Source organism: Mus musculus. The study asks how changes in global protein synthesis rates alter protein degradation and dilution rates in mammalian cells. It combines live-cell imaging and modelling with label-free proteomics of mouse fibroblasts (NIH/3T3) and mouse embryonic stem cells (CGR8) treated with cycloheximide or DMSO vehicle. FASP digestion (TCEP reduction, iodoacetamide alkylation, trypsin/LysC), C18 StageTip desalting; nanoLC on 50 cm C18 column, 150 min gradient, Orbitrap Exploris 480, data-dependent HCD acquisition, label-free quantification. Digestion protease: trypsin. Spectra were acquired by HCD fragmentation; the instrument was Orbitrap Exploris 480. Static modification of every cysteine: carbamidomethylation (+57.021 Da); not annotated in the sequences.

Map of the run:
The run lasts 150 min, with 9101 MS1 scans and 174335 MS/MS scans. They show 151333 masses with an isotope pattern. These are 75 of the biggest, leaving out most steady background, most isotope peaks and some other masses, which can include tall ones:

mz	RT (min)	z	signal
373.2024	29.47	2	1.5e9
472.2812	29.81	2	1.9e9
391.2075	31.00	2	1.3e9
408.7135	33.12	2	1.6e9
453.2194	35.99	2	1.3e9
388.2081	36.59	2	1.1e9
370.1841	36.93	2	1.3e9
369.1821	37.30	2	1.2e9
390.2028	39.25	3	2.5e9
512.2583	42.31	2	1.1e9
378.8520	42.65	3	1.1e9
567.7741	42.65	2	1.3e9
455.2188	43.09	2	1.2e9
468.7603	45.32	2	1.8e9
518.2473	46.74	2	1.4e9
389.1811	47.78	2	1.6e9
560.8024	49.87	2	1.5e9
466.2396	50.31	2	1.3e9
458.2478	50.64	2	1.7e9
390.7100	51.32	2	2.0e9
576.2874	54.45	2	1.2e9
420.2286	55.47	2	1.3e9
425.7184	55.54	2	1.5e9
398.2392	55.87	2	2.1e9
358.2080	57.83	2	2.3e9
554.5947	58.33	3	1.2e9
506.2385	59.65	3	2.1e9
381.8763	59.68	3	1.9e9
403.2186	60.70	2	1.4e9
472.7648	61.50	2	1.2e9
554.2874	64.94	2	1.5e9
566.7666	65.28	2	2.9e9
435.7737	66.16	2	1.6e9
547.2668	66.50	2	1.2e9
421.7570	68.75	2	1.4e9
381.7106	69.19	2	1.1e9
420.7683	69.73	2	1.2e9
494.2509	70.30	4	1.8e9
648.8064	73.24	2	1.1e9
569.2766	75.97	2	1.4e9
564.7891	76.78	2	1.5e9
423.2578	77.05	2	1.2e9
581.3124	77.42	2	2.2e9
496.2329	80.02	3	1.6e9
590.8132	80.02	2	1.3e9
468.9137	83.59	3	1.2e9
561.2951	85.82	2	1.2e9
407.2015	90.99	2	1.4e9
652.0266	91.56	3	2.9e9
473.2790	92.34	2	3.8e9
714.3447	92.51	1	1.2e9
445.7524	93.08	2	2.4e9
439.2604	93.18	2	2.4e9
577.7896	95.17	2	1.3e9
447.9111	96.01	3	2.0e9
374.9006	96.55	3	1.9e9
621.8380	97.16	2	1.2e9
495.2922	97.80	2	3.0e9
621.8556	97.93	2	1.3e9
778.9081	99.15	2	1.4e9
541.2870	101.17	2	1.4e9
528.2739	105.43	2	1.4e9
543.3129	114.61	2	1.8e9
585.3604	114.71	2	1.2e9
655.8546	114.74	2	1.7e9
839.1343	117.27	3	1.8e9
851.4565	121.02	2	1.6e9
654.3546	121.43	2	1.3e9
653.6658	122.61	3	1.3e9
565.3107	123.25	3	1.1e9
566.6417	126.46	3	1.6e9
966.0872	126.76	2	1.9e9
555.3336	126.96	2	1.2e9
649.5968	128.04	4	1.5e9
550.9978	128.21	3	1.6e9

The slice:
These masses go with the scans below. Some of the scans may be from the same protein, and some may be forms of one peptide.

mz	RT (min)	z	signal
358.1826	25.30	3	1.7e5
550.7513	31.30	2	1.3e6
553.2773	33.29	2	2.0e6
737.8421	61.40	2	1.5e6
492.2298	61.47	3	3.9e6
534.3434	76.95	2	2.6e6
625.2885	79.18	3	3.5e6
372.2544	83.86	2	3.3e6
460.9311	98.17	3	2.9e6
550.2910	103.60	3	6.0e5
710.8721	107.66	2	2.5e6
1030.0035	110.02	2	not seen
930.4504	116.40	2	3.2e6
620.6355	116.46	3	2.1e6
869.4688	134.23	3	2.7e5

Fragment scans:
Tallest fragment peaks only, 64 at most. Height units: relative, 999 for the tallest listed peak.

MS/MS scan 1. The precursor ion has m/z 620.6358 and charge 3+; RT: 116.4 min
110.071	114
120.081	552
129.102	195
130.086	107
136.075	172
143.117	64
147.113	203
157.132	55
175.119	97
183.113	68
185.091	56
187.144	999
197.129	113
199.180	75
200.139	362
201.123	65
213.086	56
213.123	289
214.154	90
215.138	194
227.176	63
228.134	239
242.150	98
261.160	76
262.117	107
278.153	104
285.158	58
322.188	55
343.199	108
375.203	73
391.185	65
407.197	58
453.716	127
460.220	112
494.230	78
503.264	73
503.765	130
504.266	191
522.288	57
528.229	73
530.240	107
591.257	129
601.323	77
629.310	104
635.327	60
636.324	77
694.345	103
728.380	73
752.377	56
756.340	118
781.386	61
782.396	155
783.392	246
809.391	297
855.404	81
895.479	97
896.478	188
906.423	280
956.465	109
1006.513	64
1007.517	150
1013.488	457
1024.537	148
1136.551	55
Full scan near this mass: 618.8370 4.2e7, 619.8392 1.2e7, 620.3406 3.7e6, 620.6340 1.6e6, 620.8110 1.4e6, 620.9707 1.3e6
Identified fragments:
* 147.113 = y1+
* 494.230 = y4+
* 694.345 = y6+
* 906.423 = y8+
* 453.716 = y8++
* 756.340 = b7+
* 855.404 = b8+
* 129.102 = y1-H2O+
* 130.086 = y1-NH3+
* 460.220 = b5-H2O+
* 591.257 = b6-H2O+
* 528.229 = internal PDTVD
* 530.240 = internal PPGMF
* 629.310 = internal PPGMFV
* 120.081 = F immonium
ID: EPPPGMFVVPDTVDMTK, fairly high
Source protein: Ubiquitin-conjugating enzyme E2 Z (Ube2z, Q3UE37)

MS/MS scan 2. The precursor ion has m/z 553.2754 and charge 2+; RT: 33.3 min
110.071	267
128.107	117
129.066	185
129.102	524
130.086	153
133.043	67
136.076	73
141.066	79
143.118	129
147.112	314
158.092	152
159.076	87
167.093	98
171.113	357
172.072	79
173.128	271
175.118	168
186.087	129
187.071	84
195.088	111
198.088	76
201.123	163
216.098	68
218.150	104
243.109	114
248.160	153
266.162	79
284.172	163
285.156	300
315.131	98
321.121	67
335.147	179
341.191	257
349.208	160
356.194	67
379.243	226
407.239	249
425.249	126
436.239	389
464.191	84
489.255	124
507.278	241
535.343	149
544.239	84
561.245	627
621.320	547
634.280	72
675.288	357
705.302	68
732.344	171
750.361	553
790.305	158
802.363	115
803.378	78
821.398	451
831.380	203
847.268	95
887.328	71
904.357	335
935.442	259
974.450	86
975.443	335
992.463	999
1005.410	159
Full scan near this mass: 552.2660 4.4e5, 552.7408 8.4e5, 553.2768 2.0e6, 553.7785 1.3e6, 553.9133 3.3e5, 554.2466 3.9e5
Identified fragments:
* 147.112 = y1+
* 248.160 = y2+
* 349.208 = y3+
* 436.239 = y4+
* 507.278 = y5+
* 621.320 = y6+
* 750.361 = y7+
* 821.398 = y8+
* 935.442 = y9+
* 992.463 = y10+
* 171.113 = b2+
* 285.156 = b3+
* 356.194 = b4+
* 129.102 = y1-H2O+
* 130.086 = y1-NH3+
* 732.344 = y7-H2O+
* 974.450 = y10-H2O+
* 975.443 = y10-NH3+
* 143.118 = a2+
* 141.066 = internal AS-H2O
* 158.092 = internal NA-CO
* 159.076 = internal AS
* 172.072 = internal GN
* 186.087 = internal NA
* 243.109 = internal GNA
* 315.131 = internal NAE
ID: IGNAENASTTK, high
Source protein: E3 ubiquitin-protein ligase RBBP6 (Rbbp6, P97868)
Probable co-eluting peptide: VTNDNPECR, charge 2, m/z 552.74; its peaks: y1+ 175.118, b2+ 201.123, y2+ 335.147, y3+ 464.191, b5+ 544.239, y4+ 561.245, y5+ 675.288, y7+ 904.357, y8+ 1005.410

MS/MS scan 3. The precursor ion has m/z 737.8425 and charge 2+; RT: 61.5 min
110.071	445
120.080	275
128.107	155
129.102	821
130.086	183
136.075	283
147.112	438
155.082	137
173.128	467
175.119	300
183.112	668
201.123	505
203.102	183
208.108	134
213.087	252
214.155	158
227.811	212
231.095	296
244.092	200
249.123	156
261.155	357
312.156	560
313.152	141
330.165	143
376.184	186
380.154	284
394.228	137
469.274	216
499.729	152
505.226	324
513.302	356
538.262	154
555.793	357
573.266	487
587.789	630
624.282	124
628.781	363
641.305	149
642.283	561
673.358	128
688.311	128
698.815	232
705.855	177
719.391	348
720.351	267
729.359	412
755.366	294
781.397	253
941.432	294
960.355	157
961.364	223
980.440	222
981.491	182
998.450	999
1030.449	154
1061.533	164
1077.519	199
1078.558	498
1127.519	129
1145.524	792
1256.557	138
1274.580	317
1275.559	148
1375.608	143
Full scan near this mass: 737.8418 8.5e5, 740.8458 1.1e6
Identified fragments:
* 147.112 = y1+
* 261.155 = y3+
* 376.184 = y4+
* 505.226 = y5+
* 642.283 = y6+
* 755.366 = y7+
* 941.432 = y9+
* 998.450 = y10+
* 499.729 = y10++
* 1145.524 = y11+
* 573.266 = y11++
* 1375.608 = y13+
* 688.311 = y13++
* 201.123 = b2+
* 330.165 = b3+
* 129.102 = y1-H2O+
* 130.086 = y1-NH3+
* 980.440 = y10-H2O+
* 1127.519 = y11-H2O+
* 1256.557 = y12-H2O+
* 628.781 = y12-H2O++
* 183.112 = b2-H2O+
* 312.156 = b3-H2O+
* 173.128 = a2+
* 203.102 = internal TE-CO
* 213.087 = internal TE-H2O
* 231.095 = internal TE
* 244.092 = internal GGE
* 110.071 = H immonium
* 120.080 = F immonium
ID: VTEFGGELHEDGGK, high
Source protein: CGG triplet repeat-binding protein 1 (Cggbp1, Q8BHG9)

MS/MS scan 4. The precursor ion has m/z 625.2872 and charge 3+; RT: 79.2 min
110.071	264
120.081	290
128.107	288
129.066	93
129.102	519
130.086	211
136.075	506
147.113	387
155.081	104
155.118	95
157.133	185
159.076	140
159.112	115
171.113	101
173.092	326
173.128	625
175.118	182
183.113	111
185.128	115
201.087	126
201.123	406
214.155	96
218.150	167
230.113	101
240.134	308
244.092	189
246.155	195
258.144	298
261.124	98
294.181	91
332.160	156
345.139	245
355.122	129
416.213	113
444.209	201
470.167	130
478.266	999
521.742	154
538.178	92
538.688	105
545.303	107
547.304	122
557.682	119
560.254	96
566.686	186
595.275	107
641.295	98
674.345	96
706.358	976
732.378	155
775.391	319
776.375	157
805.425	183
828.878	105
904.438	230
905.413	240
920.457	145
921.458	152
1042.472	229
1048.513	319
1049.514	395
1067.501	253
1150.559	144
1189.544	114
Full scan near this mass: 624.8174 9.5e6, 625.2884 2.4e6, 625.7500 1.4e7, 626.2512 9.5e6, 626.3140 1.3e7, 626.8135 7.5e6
Identified fragments:
* 175.118 = y1+
* 547.304 = y4+
* 776.375 = y6+
* 905.413 = y7+
* 1042.472 = y8+
* 521.742 = y8++
* 1189.544 = y9+
* 595.275 = y9++
* 201.087 = b2+
* 444.209 = y7-H2O++
* 828.878 = y13-NH3++
* 173.092 = a2+
* 110.071 = H immonium
* 120.081 = F immonium
ID: AEQENLFHENDCIVR, high
Source protein: Partitioning defective 3 homolog (Pard3, Q99NH2)
Probable co-eluting peptide: VTGADVPMPYAK, charge 2, m/z 624.82; its peaks: y1+ 147.113, b2+ 201.123, y2+ 218.150, b3+ 258.144, y4+ 478.266, y6+ 706.358, y7+ 805.425, y8+ 920.457, y10+ 1048.513

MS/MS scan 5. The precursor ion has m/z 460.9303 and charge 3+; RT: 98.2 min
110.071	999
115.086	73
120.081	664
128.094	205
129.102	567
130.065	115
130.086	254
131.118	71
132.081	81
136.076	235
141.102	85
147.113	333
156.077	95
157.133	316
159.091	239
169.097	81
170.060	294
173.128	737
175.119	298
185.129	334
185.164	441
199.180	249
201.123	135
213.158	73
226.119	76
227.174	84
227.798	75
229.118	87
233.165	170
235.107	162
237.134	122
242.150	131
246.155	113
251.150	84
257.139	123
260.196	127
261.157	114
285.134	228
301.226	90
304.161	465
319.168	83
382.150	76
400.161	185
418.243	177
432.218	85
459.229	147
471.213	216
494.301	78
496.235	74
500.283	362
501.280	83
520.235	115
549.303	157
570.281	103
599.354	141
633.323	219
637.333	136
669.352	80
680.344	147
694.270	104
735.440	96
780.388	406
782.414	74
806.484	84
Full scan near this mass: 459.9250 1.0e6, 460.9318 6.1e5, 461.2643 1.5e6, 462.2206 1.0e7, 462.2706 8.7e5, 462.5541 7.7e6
Identified fragments:
* 147.113 = y1+
* 261.157 = y2+
* 500.283 = y5+
* 599.354 = y6+
* 418.243 = y8++
* 213.158 = b2+
* 129.102 = y1-H2O+
* 130.086 = y1-NH3+
* 185.164 = a2+
* 471.213 = internal WFH
* 570.281 = internal WFHV
* 110.071 = H immonium
* 120.081 = F immonium
* 159.091 = W immonium
ID: VIWFHVVPAANK, high
Source protein: Partitioning defective 3 homolog (Pard3, Q99NH2)

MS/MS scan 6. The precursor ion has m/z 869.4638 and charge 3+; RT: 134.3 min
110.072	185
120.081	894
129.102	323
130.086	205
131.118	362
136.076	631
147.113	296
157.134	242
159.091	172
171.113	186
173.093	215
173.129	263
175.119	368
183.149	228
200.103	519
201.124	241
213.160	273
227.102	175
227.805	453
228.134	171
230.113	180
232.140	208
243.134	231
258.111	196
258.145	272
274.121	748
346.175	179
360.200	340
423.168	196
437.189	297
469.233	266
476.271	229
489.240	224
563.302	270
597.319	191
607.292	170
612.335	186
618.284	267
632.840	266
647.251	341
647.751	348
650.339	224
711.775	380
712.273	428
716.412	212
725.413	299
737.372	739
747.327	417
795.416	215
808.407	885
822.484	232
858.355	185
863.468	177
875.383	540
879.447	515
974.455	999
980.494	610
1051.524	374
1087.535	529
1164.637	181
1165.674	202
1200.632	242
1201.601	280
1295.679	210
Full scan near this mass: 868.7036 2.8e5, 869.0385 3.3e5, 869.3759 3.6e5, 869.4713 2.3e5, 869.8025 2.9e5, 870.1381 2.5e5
Identified fragments:
* 175.119 = y1+
* 232.140 = y2+
* 360.200 = y4+
* 489.240 = y5+
* 618.284 = y6+
* 747.327 = y7+
* 875.383 = y8+
* 974.455 = y9+
* 1087.535 = y10+
* 1200.632 = y11+
* 200.103 = b2+
* 612.335 = b6+
* 725.413 = b7+
* 858.355 = y8-NH3+
* 863.468 = precursor-H2O+++
* 258.111 = internal EGA
* 469.233 = internal ELPE
ID: AQLGLELPELEAAALLVQEEEGAGR, high
Source protein: Protein SHQ1 homolog (Shq1, Q7TMX5)

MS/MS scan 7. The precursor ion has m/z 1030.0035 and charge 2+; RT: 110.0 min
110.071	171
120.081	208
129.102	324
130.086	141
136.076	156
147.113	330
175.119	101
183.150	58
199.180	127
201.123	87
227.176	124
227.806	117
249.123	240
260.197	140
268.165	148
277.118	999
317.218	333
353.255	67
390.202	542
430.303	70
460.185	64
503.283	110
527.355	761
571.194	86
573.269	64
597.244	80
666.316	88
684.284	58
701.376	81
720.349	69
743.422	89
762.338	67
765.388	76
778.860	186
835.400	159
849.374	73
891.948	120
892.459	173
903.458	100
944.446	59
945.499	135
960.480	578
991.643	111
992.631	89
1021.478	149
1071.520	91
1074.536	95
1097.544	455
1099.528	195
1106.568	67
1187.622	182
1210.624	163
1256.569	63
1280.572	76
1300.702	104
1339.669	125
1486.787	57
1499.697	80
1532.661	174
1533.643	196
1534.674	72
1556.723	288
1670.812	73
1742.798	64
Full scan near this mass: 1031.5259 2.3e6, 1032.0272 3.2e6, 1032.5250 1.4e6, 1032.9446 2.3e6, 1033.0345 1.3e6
Identified fragments:
* 147.113 = y1+
* 260.197 = y2+
* 317.218 = y3+
* 430.303 = y4+
* 527.355 = y5+
* 743.422 = y7+
* 903.458 = y8+
* 960.480 = y9+
* 1097.544 = y10+
* 1210.624 = y11+
* 1339.669 = y12+
* 1499.697 = y13+
* 1556.723 = y14+
* 778.860 = y14++
* 835.400 = y15++
* 891.948 = y16++
* 277.118 = b2+
* 390.202 = b3+
* 503.283 = b4+
* 849.374 = b7+
* 1099.528 = b9+
* 1532.661 = b13+
* 1742.798 = b15+
* 129.102 = y1-H2O+
* 130.086 = y1-NH3+
* 944.446 = b8-H2O+
* 249.123 = a2+
* 1021.478 = precursor-NH3++
* 199.180 = internal LL-CO
* 227.176 = internal LL
* 268.165 = internal PLG
* 460.185 = internal LGCE
* 110.071 = H immonium
* 120.081 = F immonium
ID: FELLGCELHGCSEPLGLK, high
Source protein: Lactadherin (Mfge8, P21956)

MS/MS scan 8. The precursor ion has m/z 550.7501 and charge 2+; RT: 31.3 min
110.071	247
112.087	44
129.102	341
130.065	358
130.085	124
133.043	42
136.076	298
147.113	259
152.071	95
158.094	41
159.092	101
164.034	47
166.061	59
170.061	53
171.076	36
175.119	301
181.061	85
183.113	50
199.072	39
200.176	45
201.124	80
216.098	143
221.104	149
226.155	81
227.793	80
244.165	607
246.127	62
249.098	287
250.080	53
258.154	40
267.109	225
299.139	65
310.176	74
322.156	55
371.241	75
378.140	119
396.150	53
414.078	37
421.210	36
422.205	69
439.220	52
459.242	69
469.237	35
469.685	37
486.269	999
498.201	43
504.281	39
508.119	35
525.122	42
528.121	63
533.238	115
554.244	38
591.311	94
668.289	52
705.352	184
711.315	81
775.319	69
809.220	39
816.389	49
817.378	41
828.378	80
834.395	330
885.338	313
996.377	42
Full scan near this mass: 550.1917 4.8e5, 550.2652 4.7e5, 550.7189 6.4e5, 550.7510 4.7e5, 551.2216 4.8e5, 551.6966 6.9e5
Identified fragments:
* 175.119 = y1+
* 504.281 = y4+
* 591.311 = y5+
* 705.352 = y6+
* 834.395 = y7+
* 267.109 = b2+
* 396.150 = b3+
* 158.094 = y1-NH3+
* 486.269 = y4-H2O+
* 816.389 = y7-H2O+
* 249.098 = b2-H2O+
* 378.140 = b3-H2O+
* 110.071 = H immonium
* 112.087 = R-NH3 immonium
ID: EHENSTLDR, high
Source protein: Disheveled-associated activator of morphogenesis 1 (Daam1, Q8BPM0)
Probable co-eluting peptide: SQGCNDEYK, charge 2, m/z 550.72; its peaks: y1+ 147.113, b2+ 216.098, y2+ 310.176, y3+ 439.220, y4+ 554.244, y5+ 668.289, y7+ 885.338

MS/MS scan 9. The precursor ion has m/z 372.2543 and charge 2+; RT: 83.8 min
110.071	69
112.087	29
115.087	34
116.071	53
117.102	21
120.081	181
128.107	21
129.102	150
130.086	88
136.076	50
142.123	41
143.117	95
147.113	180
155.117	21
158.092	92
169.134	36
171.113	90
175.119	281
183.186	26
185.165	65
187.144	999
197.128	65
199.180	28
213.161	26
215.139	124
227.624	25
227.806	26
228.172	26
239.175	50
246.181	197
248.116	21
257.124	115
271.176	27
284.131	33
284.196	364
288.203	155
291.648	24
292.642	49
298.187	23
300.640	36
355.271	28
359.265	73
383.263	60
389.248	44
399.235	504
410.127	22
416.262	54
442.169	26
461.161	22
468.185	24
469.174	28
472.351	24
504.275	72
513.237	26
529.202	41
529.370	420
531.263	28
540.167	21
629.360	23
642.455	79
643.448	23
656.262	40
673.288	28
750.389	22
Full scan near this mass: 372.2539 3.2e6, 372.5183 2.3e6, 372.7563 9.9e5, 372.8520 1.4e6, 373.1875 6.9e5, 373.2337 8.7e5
Identified fragments:
* 147.113 = y1+
* 246.181 = y2+
* 359.265 = y3+
* 472.351 = y4+
* 529.370 = y5+
* 642.455 = y6+
* 215.139 = b2+
* 129.102 = y1-H2O+
* 130.086 = y1-NH3+
* 228.172 = y2-H2O+
* 197.128 = b2-H2O+
* 187.144 = a2+
* 284.196 = internal LGL
* 383.263 = internal GLLV
ID: TLGLLVK, high
Source protein: Partitioning defective 3 homolog (Pard3, Q99NH2)

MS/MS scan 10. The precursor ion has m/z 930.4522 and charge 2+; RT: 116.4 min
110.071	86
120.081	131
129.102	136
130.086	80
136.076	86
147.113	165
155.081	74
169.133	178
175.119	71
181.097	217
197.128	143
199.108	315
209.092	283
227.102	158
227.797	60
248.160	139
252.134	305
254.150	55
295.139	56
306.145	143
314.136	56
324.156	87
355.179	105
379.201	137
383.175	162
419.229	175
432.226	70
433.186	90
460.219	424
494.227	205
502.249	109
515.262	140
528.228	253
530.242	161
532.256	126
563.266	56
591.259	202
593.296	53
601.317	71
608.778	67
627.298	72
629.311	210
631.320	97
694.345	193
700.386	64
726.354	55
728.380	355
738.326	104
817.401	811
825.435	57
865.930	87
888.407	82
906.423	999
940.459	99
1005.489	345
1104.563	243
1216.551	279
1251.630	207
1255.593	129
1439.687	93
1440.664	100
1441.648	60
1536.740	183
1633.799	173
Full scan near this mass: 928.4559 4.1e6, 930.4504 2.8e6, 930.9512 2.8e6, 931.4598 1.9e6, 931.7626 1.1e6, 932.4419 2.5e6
The same neutral mass as scan 1, at another charge and at about the same time. Recurring here: that scan's y1+, y4+, y6+ and y8+.
Identified fragments:
* 147.113 = y1+
* 248.160 = y2+
* 379.201 = y3+
* 494.227 = y4+
* 593.296 = y5+
* 694.345 = y6+
* 906.423 = y8+
* 1005.489 = y9+
* 1104.563 = y10+
* 1251.630 = y11+
* 1439.687 = y13+
* 1536.740 = y14+
* 1633.799 = y15+
* 817.401 = y15++
* 865.930 = y16++
* 227.102 = b2+
* 324.156 = b3+
* 129.102 = y1-H2O+
* 130.086 = y1-NH3+
* 888.407 = y8-H2O+
* 209.092 = b2-H2O+
* 306.145 = b3-H2O+
* 460.219 = b5-H2O+
* 591.259 = b6-H2O+
* 738.326 = b7-H2O+
* 199.108 = a2+
* 155.081 = internal PG
* 169.133 = internal VP-CO
* 197.128 = internal VP
* 252.134 = internal PPG
* 314.136 = internal PDT
* 383.175 = internal PPGM
* 528.228 = internal PDTVD
* 530.242 = internal PPGMF
* 532.256 = internal PGMFV
* 627.298 = internal PPPGMF
* 629.311 = internal PPGMFV
* 120.081 = F immonium
ID: EPPPGMFVVPDTVDMTK, high
Source protein: Ubiquitin-conjugating enzyme E2 Z (Ube2z, Q3UE37)

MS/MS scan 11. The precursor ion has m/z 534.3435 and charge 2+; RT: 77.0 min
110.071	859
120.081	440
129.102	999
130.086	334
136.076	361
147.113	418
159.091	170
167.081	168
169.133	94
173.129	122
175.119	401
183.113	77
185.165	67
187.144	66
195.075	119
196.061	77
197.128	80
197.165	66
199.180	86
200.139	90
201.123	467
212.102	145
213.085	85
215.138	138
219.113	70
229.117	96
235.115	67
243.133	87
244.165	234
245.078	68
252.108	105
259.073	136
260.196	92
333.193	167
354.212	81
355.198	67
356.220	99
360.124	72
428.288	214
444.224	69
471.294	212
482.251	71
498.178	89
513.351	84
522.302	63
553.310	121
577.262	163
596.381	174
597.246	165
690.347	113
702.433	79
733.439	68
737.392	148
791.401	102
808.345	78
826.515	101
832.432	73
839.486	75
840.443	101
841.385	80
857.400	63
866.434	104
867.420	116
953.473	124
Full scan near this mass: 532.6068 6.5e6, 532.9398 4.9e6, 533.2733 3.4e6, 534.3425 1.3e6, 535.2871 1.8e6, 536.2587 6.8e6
Identified fragments:
* 147.113 = y1+
* 244.165 = y2+
* 471.294 = y4+
* 826.515 = y7+
* 129.102 = y1-H2O+
* 130.086 = y1-NH3+
* 354.212 = y3-H2O+
* 355.198 = y3-NH3+
ID: KLELLVQPK, fairly high
Source protein: FERM domain-containing protein 4A (Frmd4a, Q8BIE6)
Probable co-eluting peptide: LSESQLSFR, charge 2, m/z 533.78; its peaks: y1+ 175.119, b2+ 201.123, y4+ 522.302, y6+ 737.392, y7+ 866.434, y8+ 953.473

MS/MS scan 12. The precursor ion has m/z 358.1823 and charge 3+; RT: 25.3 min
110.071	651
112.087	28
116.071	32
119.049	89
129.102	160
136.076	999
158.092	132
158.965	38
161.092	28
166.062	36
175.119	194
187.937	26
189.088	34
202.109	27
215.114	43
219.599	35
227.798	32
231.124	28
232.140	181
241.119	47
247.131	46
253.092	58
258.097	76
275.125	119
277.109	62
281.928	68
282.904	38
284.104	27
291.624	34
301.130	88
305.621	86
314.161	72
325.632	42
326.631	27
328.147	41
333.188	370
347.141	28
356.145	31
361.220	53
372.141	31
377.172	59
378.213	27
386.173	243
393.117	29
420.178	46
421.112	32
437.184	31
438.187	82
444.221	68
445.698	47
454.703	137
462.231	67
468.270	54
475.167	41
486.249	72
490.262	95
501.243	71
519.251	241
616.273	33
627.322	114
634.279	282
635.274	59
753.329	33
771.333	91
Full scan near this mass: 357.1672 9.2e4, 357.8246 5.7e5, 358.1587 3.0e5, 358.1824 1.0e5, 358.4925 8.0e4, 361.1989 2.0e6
Identified fragments:
* 175.119 = y1+
* 361.220 = y3+
* 490.262 = y4+
* 627.322 = y5+
* 314.161 = y5++
* 378.213 = y6++
* 486.249 = y8++
* 189.088 = b2+
* 158.092 = y1-NH3+
* 161.092 = a2+
* 110.071 = H immonium
* 112.087 = R-NH3 immonium
ID: TSEKHESVR, high
Source protein: E3 ubiquitin-protein ligase RBBP6 (Rbbp6, P97868)
Probable co-eluting peptide: YHHDGETGR, charge 3, m/z 357.82; its peaks: y2+ 232.140, b2+ 301.130, y3+ 333.188, b3+ 438.187, y4+ 462.231, y5+ 519.251, y6+ 634.279, y7+ 771.333

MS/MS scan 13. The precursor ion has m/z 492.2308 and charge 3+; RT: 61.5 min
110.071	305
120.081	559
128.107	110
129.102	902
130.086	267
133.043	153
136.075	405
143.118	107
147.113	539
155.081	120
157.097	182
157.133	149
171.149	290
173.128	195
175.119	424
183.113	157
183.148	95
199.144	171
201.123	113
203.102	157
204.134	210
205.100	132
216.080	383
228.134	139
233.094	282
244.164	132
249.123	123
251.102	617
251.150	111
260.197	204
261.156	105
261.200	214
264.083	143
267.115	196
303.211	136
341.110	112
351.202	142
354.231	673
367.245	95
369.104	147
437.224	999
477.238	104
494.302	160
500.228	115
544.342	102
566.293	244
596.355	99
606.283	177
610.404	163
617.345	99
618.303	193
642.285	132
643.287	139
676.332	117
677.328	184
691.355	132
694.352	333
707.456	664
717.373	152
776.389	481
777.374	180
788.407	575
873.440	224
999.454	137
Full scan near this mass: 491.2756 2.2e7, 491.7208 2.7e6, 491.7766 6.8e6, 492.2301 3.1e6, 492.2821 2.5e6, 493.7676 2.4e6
Same neutral mass as scan 3, at another charge and at about the same time. Shared peaks include that scan's b2+, y1+, y3+ and y6+.
Identified fragments:
* 147.113 = y1+
* 204.134 = y2+
* 261.156 = y3+
* 642.285 = y6+
* 201.123 = b2+
* 477.238 = b4+
* 129.102 = y1-H2O+
* 130.086 = y1-NH3+
* 183.113 = b2-H2O+
* 173.128 = a2+
* 110.071 = H immonium
* 120.081 = F immonium
ID: VTEFGGELHEDGGK, fairly high
Source protein: CGG triplet repeat-binding protein 1 (Cggbp1, Q8BHG9)

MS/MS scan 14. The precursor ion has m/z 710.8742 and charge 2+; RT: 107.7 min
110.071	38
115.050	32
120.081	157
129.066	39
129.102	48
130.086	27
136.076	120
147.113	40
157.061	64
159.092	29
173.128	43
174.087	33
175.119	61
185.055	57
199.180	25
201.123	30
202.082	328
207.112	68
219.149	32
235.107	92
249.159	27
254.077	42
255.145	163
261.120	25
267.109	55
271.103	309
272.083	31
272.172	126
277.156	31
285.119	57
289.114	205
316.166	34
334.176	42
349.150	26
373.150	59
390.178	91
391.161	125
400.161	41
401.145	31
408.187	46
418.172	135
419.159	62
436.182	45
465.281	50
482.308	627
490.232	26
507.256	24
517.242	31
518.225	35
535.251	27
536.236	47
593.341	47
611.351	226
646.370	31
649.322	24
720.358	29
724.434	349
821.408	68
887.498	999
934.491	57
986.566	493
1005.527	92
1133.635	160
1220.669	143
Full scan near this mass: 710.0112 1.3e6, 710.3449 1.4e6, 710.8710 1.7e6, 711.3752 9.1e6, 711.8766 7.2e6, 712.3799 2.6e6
Identified fragments:
* 147.113 = y1+
* 536.236 = y4+
* 649.322 = y5+
* 720.358 = y6+
* 821.408 = y7+
* 934.491 = y8+
* 1005.527 = y9+
* 129.066 = b2+
* 129.102 = y1-H2O+
* 130.086 = y1-NH3+
* 518.225 = y4-H2O+
* 285.119 = b4-H2O+
ID: GASSIAITALMEEK, fairly high
Source protein: E3 ubiquitin-protein ligase RBBP6 (Rbbp6, P97868)

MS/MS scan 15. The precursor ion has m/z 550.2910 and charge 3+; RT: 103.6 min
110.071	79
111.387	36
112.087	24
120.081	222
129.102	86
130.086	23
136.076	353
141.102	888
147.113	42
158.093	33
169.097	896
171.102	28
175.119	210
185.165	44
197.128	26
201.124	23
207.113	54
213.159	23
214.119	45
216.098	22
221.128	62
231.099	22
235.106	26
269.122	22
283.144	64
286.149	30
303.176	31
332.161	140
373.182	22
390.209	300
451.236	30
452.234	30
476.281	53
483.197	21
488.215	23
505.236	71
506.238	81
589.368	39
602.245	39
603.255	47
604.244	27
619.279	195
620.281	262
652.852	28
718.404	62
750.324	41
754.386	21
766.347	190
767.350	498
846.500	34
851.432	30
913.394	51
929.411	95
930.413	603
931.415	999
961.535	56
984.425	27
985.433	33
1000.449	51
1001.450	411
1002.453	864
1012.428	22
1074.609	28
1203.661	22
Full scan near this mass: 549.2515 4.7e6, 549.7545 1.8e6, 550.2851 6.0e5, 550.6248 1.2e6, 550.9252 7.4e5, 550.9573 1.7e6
Identified fragments:
* 175.119 = y1+
* 476.281 = y4+
* 589.368 = y5+
* 718.404 = y6+
* 846.500 = y7+
* 961.535 = y8+
* 1074.609 = y9+
* 1203.661 = y10+
* 652.852 = y11++
* 214.119 = b2+
* 158.093 = y1-NH3+
* 112.087 = R-NH3 immonium
ID: VNMTELDKEISTLR, fairly high
Source protein: Disheveled-associated activator of morphogenesis 1 (Daam1, Q8BPM0)

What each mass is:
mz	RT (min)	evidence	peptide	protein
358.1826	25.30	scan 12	TSEKHESVR	Rbbp6
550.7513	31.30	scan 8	EHENSTLDR	Daam1
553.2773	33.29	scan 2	IGNAENASTTK	Rbbp6
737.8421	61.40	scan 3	VTEFGGELHEDGGK	Cggbp1
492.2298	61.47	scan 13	VTEFGGELHEDGGK	Cggbp1
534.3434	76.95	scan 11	KLELLVQPK	Frmd4a
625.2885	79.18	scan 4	AEQENLFHENDCIVR	Pard3
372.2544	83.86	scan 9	TLGLLVK	Pard3
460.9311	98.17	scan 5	VIWFHVVPAANK	Pard3
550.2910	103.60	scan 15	VNMTELDKEISTLR	Daam1
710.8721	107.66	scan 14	GASSIAITALMEEK	Rbbp6
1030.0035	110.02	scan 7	FELLGCELHGCSEPLGLK	Mfge8
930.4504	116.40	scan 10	EPPPGMFVVPDTVDMTK	Ube2z
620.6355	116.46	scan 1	EPPPGMFVVPDTVDMTK	Ube2z
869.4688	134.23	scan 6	AQLGLELPELEAAALLVQEEEGAGR	Shq1

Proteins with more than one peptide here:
- Scans 2, 12 and 14: 3 peptides of E3 ubiquitin-protein ligase RBBP6 (Rbbp6, P97868). These scans cover residues 450-463, 1220-1230 and 1453-1461 of its 1790 residues.
- Scans 4, 5 and 9: 3 peptides of Partitioning defective 3 homolog (Pard3, Q99NH2). These scans cover residues 298-304, 312-326 and 352-363 of its 1333 residues.
- Scans 8 and 15: 2 peptides of Disheveled-associated activator of morphogenesis 1 (Daam1, Q8BPM0). These scans cover residues 322-330 and 886-899 of its 1077 residues.